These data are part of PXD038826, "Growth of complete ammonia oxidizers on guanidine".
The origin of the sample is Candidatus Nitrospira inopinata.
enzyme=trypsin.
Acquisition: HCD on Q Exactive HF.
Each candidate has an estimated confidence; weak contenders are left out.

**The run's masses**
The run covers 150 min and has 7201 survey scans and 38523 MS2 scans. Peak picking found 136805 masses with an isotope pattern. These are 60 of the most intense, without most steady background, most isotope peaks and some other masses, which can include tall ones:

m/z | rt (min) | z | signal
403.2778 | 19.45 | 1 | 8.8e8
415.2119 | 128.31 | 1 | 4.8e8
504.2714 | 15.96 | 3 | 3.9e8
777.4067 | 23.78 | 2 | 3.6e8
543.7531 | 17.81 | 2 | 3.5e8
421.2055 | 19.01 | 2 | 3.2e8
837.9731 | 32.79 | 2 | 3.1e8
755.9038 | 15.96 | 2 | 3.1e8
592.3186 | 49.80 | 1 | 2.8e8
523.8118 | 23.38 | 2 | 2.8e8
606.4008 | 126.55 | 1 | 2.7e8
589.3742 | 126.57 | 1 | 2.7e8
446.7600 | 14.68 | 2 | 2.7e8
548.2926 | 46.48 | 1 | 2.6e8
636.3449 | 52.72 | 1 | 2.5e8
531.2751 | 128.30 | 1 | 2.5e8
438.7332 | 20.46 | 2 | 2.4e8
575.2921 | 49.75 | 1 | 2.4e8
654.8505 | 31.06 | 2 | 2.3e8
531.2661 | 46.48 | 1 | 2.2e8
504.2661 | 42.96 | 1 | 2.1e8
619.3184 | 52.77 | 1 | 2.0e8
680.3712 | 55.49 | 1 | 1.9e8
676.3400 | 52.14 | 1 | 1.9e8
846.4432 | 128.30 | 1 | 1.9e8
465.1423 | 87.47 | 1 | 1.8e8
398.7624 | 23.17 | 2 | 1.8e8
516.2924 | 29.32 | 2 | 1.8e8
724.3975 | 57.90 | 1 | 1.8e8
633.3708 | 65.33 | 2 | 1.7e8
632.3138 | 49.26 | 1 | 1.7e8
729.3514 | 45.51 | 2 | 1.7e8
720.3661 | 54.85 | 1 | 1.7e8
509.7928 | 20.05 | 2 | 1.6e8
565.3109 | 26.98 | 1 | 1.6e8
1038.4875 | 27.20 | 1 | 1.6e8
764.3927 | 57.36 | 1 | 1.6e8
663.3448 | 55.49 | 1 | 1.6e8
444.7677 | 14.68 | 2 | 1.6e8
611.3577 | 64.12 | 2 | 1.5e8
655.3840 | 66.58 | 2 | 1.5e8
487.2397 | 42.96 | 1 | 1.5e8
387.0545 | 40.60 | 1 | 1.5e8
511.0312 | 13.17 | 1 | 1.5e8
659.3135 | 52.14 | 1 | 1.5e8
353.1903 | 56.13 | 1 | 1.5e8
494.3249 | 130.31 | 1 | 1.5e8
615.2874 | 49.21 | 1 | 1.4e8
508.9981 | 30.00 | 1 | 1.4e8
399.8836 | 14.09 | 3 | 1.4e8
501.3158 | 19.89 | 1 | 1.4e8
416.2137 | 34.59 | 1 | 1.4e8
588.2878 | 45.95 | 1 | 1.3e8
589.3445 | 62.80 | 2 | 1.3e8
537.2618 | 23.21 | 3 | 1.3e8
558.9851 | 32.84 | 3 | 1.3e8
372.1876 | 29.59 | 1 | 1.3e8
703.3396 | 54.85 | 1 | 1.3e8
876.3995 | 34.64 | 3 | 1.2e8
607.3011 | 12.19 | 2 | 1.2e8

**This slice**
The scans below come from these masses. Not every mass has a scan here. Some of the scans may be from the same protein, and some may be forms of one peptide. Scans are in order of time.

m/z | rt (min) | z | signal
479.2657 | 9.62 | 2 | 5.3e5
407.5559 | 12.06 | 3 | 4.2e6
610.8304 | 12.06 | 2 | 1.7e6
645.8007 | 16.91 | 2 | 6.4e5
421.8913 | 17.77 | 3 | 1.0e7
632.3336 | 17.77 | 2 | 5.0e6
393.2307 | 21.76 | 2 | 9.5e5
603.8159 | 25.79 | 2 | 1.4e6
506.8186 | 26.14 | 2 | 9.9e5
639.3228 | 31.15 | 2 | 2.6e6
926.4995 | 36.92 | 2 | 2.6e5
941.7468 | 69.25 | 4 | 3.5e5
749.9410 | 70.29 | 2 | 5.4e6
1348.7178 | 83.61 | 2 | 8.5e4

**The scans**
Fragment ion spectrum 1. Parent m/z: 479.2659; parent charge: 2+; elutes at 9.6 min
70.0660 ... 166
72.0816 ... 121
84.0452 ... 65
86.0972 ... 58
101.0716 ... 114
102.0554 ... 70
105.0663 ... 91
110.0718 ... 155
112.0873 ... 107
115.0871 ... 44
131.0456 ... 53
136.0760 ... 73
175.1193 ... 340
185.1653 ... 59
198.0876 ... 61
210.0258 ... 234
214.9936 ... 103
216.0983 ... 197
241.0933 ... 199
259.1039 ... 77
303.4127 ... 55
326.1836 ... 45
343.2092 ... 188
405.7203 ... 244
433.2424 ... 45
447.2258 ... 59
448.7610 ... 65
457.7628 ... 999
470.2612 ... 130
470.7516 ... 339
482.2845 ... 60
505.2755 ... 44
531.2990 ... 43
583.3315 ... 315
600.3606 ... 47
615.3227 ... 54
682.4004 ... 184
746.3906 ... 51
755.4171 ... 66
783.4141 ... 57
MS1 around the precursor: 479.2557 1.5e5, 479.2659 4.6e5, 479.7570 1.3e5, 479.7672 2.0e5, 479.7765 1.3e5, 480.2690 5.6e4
Possible peptides:
1. [Carbamyl]-SQVTRPAR 90%
From: Ribonucleoside-diphosphate reductase subunit beta (NITINOP_0346, A0A0S4KQ89, Candidatus Nitrospira)
Matched peaks: 70.07 (P immonium), 72.08 (V immonium), 84.05 (Q-NH3 immonium), 101.07 (Q immonium), 112.09 (R-NH3 immonium), 131.05 (b1), 175.12 (y1), 241.09 (b2-H2O), 259.10 (b2), 326.18 (y3-NH3), 343.21 (y3), 470.26 (parent-H2O++), 470.75 (parent-NH3++), 482.28 (y4-NH3), 583.33 (y5-NH3), 600.36 (y5), 615.32 (b5), 682.40 (y6-NH3), 755.42 (a7), 783.41 (b7)

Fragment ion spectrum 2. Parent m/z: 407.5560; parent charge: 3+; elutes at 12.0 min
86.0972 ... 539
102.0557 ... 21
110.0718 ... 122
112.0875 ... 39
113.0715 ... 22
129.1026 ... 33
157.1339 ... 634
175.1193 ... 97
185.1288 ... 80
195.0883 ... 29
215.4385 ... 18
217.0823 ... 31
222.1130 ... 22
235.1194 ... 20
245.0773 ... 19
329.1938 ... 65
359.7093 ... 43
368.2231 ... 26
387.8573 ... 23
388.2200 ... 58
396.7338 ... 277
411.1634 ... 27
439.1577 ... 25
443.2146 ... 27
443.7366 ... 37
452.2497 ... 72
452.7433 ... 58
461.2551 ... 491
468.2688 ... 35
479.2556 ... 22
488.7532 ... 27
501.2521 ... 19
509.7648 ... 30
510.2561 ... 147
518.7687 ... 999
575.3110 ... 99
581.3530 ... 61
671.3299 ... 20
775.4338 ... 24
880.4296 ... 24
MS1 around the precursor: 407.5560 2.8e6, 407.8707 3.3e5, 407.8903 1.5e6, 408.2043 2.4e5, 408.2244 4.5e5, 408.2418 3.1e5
Possible peptides:
1. AIDEGHLRGPR 99%
From: Amidohydrolase (NITINOP_2052, A0A0S4KUP1, Candidatus Nitrospira)
Matched peaks: 86.10 (L/I immonium), 102.06 (E immonium), 110.07 (H immonium), 112.09 (R-NH3 immonium), 157.13 (a2), 175.12 (y1), 185.13 (b2), 195.09 (int(GH)), 217.08 (int(DE-CO)), 245.08 (int(DE)), 329.19 (y3), 359.71 (y6-NH3++), 368.22 (y6++), 388.22 (y7-NH3++), 396.73 (y7++), 439.16 (int(DEGH)), 452.25 (y8-H2O++), 452.74 (y8-NH3++), 461.26 (y8++), 468.27 (y4-NH3), 509.76 (y9-H2O++), 510.26 (y9-NH3++), 518.77 (y9++), 575.31 (y10++), 581.35 (y5-NH3), 775.43 (y7-NH3)

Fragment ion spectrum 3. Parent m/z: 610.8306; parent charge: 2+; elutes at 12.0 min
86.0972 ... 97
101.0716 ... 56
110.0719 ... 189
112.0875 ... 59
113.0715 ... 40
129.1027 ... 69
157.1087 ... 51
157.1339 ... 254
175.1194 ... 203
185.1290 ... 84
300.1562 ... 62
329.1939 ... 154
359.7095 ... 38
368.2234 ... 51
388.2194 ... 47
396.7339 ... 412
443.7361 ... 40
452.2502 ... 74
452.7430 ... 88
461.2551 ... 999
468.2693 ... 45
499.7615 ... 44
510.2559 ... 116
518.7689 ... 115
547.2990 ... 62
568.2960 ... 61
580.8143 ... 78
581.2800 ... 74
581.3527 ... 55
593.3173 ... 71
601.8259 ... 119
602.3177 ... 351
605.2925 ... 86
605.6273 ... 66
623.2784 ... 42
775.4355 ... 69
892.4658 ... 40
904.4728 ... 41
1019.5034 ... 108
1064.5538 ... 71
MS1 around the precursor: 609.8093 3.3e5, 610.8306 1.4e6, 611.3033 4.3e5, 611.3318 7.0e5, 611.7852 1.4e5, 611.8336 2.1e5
Same neutral mass as scan 2, at another charge and at about the same time. The peaks in common include scan 2's b2, y1, y3, y6++, y7++, y8++ and y9++.
Possible peptides:
1. AIDEGHLRGPR 99%
From: Amidohydrolase (NITINOP_2052, A0A0S4KUP1, Candidatus Nitrospira)
Matched peaks: 86.10 (L/I immonium), 110.07 (H immonium), 112.09 (R-NH3 immonium), 157.11 (y1-H2O), 157.13 (a2), 175.12 (y1), 185.13 (b2), 300.16 (b3), 329.19 (y3), 359.71 (y6-NH3++), 368.22 (y6++), 388.22 (y7-NH3++), 396.73 (y7++), 452.25 (y8-H2O++), 452.74 (y8-NH3++), 461.26 (y8++), 468.27 (y4-NH3), 510.26 (y9-NH3++), 518.77 (y9++), 581.35 (y5-NH3), 601.83 (parent-H2O++), 602.32 (parent-NH3++), 623.28 (b6), 775.44 (y7-NH3), 892.47 (b8), 904.47 (y8-NH3), 1019.50 (y9-NH3)

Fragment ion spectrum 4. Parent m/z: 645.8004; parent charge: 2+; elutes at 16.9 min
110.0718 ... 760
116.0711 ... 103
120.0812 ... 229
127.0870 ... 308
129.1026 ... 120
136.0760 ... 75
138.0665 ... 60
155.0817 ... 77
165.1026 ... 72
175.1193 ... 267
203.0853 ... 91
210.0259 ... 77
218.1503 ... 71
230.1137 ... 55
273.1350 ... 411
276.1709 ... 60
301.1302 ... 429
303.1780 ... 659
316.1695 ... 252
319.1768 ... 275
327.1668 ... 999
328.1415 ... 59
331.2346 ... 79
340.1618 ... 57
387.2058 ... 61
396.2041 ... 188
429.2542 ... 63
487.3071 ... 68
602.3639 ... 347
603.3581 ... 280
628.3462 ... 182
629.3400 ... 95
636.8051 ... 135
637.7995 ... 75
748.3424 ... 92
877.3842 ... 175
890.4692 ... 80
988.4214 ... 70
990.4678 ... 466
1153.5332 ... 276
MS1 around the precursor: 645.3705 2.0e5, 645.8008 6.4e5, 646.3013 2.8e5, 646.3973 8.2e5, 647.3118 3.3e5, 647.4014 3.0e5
Possible peptides:
1. HYLEC[Carbamidomethyl]VADQR 99%
From: Ribonucleoside-diphosphate reductase subunit beta (NITINOP_0346, A0A0S4KQ89, Candidatus Nitrospira)
Matched peaks: 110.07 (H immonium), 136.08 (Y immonium), 175.12 (y1), 273.14 (a2), 301.13 (b2), 303.18 (y2), 396.20 (b3-H2O), 748.34 (y6), 877.38 (y7), 988.42 (b8), 990.47 (y8), 1153.53 (y9)

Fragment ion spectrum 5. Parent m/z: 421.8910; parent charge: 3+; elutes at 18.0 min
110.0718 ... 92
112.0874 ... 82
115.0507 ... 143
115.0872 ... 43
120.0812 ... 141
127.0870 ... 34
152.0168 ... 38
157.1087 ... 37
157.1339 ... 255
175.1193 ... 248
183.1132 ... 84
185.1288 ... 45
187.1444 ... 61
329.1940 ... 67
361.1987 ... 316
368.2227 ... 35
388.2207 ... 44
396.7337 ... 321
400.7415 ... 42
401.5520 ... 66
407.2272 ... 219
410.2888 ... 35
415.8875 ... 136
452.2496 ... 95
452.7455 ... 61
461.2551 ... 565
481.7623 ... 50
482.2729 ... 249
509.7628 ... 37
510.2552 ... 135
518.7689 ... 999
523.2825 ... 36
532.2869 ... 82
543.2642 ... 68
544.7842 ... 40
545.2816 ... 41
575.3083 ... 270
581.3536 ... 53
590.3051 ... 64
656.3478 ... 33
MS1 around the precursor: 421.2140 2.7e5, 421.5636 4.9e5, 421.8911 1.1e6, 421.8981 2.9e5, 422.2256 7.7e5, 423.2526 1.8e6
Against scan 3, this peptide measures about 43.00 Da heavier. The peaks in common include scan 3's y1, y3, y6++, y7++, y8++ and y9++.
Possible peptides:
1. [Carbamyl]-AIDEGHLRGPR 90%
From: Amidohydrolase (NITINOP_2052, A0A0S4KUP1, Candidatus Nitrospira)
Matched peaks: 110.07 (H immonium), 112.09 (R-NH3 immonium), 115.05 (b1), 157.11 (y1-H2O), 175.12 (y1), 329.19 (y3), 368.22 (y6++), 388.22 (y7-NH3++), 396.73 (y7++), 415.89 (parent-H2O+++), 452.25 (y8-H2O++), 452.75 (y8-NH3++), 461.26 (y8++), 509.76 (y9-H2O++), 510.26 (y9-NH3++), 518.77 (y9++), 545.28 (b10++), 575.31 (y10++), 581.35 (y5-NH3)

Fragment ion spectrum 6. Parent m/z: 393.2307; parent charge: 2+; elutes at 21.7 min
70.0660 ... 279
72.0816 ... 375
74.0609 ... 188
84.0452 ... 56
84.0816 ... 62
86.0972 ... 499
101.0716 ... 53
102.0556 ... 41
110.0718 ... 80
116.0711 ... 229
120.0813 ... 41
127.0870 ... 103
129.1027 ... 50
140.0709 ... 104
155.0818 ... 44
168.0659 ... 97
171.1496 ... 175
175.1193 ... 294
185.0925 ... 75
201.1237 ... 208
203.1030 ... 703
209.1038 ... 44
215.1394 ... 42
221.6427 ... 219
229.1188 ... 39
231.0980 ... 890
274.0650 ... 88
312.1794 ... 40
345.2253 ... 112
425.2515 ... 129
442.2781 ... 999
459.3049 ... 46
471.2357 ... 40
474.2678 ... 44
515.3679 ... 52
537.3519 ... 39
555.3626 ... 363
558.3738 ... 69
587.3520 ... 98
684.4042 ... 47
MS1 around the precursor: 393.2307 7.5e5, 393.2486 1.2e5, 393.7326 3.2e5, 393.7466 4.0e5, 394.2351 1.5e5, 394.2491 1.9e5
Possible peptides:
1. TELPGIR 99%
From: Putative periplasmic serine endoprotease DegP-like (NITINOP_2660, A0A0S4KW68, Candidatus Nitrospira)
Matched peaks: 70.07 (P immonium), 74.06 (a1), 84.05 (E-H2O immonium), 86.10 (L/I immonium), 102.06 (E immonium), 127.09 (int(PG-CO)), 155.08 (int(PG)), 175.12 (y1), 203.10 (a2), 221.64 (y4++), 231.10 (b2), 345.23 (y3), 425.25 (y4-NH3), 442.28 (y4), 555.36 (y5), 684.40 (y6)

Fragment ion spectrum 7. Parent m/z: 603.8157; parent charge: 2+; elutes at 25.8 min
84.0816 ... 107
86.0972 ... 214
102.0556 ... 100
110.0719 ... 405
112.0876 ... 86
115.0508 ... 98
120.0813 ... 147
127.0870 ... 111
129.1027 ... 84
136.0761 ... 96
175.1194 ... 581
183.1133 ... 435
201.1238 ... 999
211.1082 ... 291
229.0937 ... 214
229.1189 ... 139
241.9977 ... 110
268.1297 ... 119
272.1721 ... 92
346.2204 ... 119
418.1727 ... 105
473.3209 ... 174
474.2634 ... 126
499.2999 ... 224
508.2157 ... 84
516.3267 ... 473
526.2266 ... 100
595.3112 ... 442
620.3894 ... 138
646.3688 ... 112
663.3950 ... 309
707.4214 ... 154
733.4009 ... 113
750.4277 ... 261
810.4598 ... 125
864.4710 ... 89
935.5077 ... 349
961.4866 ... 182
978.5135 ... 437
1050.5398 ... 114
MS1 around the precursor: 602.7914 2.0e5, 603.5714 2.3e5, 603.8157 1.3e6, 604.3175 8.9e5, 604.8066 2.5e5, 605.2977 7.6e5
Possible peptides:
1. EVGGNSFGLK[Carbamyl]R 90%
From: Amidohydrolase (NITINOP_2052, A0A0S4KUP1, Candidatus Nitrospira)
Matched peaks: 86.10 (L/I immonium), 102.06 (a1), 112.09 (R-NH3 immonium), 115.05 (int(GG)), 120.08 (F immonium), 175.12 (y1), 201.12 (a2), 211.11 (b2-H2O), 229.09 (int(GGN)), 229.12 (b2), 268.13 (b3-H2O), 346.22 (y2), 499.30 (y4-NH3), 516.33 (y4), 526.23 (b6-H2O), 646.37 (y5-NH3), 663.40 (y5), 733.40 (y6-NH3), 750.43 (y6), 864.47 (y7), 961.49 (y9-NH3), 978.51 (y9)

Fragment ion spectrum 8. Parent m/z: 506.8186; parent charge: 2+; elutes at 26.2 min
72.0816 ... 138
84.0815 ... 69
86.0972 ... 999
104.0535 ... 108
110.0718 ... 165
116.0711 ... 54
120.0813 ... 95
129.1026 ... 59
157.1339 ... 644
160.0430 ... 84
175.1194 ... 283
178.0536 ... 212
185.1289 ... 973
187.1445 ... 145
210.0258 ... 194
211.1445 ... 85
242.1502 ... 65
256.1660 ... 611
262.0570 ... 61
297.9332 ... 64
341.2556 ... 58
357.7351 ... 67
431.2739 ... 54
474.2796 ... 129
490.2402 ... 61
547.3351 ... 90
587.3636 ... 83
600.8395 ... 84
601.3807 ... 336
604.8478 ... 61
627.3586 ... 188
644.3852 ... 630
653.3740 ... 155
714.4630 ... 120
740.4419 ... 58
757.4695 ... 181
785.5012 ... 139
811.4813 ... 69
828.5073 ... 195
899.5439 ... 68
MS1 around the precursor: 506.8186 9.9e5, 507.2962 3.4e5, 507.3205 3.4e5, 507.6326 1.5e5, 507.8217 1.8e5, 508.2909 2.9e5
Possible peptides:
1. LAALGLQK[Carbamyl]R 90%
From: Ribonucleoside-diphosphate reductase subunit beta (NITINOP_0346, A0A0S4KQ89, Candidatus Nitrospira)
Matched peaks: 86.10 (L/I immonium), 157.13 (a2), 175.12 (y1), 185.13 (b2), 242.15 (int(LQ)), 256.17 (b3), 474.28 (y3), 587.36 (y4), 627.36 (y5-NH3), 644.39 (y5), 740.44 (y6-NH3), 757.47 (y6), 811.48 (y7-NH3), 828.51 (y7), 899.54 (y8)

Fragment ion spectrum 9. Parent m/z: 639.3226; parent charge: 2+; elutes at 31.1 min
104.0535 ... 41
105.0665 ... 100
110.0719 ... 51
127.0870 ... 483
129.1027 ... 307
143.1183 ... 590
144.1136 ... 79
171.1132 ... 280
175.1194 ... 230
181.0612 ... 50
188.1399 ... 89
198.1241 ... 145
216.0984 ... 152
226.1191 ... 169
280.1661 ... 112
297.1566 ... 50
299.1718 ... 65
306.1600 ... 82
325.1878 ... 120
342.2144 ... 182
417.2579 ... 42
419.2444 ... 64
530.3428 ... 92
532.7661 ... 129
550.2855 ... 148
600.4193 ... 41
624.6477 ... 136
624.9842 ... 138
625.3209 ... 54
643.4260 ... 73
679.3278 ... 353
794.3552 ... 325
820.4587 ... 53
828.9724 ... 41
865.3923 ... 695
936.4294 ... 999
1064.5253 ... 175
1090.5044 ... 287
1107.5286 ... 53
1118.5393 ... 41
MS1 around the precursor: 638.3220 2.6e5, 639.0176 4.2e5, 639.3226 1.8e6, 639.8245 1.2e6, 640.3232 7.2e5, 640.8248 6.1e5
Possible peptides:
1. AVK[Carbamyl]AADEMLMR 75%
2. [Carbamyl]-AVKAADEMLMR 15%
From: Amidohydrolase (NITINOP_2052, A0A0S4KUP1, Candidatus Nitrospira)
Matched peaks under the best match: 104.05 (M immonium), 143.12 (a2), 171.11 (b2), 175.12 (y1), 306.16 (y2), 325.19 (b3-NH3), 342.21 (b3), 419.24 (y3), 550.29 (y4), 679.33 (y5), 794.36 (y6), 865.39 (y7), 936.43 (y8), 1090.50 (y9-NH3), 1107.53 (y9)

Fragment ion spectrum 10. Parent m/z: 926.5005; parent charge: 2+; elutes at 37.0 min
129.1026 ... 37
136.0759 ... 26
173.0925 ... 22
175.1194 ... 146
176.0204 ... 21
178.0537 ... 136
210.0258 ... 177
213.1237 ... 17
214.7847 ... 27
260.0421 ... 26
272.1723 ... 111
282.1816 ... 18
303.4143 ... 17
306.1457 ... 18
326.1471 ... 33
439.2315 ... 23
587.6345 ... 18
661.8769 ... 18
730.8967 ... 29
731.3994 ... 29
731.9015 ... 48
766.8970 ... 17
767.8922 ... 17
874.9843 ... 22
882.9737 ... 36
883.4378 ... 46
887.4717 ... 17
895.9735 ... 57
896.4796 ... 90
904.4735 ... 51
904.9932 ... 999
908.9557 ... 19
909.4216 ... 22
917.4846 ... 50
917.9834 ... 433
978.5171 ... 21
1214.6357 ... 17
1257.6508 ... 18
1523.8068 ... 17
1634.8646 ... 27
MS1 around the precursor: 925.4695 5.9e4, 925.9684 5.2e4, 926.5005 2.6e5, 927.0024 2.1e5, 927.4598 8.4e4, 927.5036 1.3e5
Possible peptides:
1. GFTAIREVGGNSFGLK[Carbamyl]R 30%
2. something unlisted 70%
From: Amidohydrolase (NITINOP_2052, A0A0S4KUP1, Candidatus Nitrospira), if the peptide is right
Matched peaks: 175.12 (y1), 306.15 (b3), 904.47 (y8-NH3), 917.48 (parent-H2O++), 917.98 (parent-NH3++), 978.52 (y9)

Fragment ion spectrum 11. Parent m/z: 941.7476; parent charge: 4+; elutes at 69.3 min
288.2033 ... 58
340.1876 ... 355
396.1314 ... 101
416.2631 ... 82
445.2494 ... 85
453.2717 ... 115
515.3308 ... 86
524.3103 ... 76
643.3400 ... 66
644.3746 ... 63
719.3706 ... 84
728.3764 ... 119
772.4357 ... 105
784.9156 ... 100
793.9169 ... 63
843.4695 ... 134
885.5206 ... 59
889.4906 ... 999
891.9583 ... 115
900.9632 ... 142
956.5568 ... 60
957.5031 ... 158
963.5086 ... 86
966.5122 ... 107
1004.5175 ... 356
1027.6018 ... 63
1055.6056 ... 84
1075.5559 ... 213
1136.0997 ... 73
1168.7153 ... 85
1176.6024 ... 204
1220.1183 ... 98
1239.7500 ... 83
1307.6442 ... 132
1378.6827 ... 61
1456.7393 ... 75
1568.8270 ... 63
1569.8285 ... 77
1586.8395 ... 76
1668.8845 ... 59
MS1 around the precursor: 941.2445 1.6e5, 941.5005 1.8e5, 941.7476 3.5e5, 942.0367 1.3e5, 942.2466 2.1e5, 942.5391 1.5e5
Possible peptides:
1. TLMPGLIDAHTHIVMSTIPLELAMTADPNYVQLR as its M+2 isotope 85%
2. something unlisted 15%
From: Amidohydrolase (NITINOP_2052, A0A0S4KUP1, Candidatus Nitrospira)
Matched peaks: 288.20 (y2), 340.19 (int(PLE)), 416.26 (y3), 445.25 (y7++), 453.27 (int(IPLE)), 515.33 (y4), 524.31 (int(PLELA)), 889.49 (y7), 900.96 (b17-H2O++), 957.50 (b18-H2O++), 963.51 (y17-H2O++), 966.51 (b18++), 1004.52 (y8), 1075.56 (y9), 1136.10 (b21++), 1176.60 (y10), 1307.64 (y11), 1378.68 (y12)

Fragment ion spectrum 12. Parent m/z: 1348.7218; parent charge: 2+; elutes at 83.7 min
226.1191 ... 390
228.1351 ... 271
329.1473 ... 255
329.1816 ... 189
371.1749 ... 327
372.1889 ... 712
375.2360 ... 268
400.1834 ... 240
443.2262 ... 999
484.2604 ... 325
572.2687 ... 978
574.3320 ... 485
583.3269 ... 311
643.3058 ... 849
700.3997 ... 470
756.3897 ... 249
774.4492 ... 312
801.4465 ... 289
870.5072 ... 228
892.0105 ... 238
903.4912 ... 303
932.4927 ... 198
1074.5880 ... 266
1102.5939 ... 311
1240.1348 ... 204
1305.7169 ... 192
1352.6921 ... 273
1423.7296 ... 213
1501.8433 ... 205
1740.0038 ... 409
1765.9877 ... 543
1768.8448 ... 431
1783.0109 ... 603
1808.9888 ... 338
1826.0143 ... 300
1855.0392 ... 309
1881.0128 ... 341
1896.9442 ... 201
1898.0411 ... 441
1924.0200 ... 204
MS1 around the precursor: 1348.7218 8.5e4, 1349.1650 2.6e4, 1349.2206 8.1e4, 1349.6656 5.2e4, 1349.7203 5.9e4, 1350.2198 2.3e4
Possible peptides: none found

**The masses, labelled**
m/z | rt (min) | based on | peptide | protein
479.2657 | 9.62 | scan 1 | [Carbamyl]-SQVTRPAR | Ribonucleoside-diphosphate reductase subunit beta (A0A0S4KQ89)
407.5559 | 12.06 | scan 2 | AIDEGHLRGPR | Amidohydrolase (A0A0S4KUP1)
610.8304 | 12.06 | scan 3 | AIDEGHLRGPR | Amidohydrolase (A0A0S4KUP1)
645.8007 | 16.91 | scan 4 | HYLEC[Carbamidomethyl]VADQR | Ribonucleoside-diphosphate reductase subunit beta (A0A0S4KQ89)
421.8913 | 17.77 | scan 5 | [Carbamyl]-AIDEGHLRGPR | Amidohydrolase (A0A0S4KUP1)
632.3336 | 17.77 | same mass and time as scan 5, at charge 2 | [Carbamyl]-AIDEGHLRGPR | Amidohydrolase (A0A0S4KUP1)
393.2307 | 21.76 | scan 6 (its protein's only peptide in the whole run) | TELPGIR | Putative periplasmic serine endoprotease DegP-like (A0A0S4KW68) (rests on one peptide)
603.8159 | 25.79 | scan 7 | EVGGNSFGLK[Carbamyl]R | Amidohydrolase (A0A0S4KUP1)
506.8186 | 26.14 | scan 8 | LAALGLQK[Carbamyl]R | Ribonucleoside-diphosphate reductase subunit beta (A0A0S4KQ89)
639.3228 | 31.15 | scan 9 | AVK[Carbamyl]AADEMLMR (site uncertain) | Amidohydrolase (A0A0S4KUP1)
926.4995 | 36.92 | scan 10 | GFTAIREVGGNSFGLK[Carbamyl]R (only a guess) | Amidohydrolase (A0A0S4KUP1), if the peptide is right
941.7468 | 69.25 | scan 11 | TLMPGLIDAHTHIVMSTIPLELAMTADPNYVQLR as its M+2 isotope | Amidohydrolase (A0A0S4KUP1)
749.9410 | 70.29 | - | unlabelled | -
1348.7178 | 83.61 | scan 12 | unlabelled | -

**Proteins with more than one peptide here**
- Scans 1, 4 and 8: 3 peptides of Ribonucleoside-diphosphate reductase subunit beta (NITINOP_0346, A0A0S4KQ89, Candidatus Nitrospira). These scans cover residues 2-9 and 279-297 of its 340 residues.
- Scans 2, 3, 5, 7, 9 and 11: 4 peptides of Amidohydrolase (NITINOP_2052, A0A0S4KUP1, Candidatus Nitrospira). These scans cover residues 87-131 and 138-159 of its 453 residues. Scan 10 may belong here too.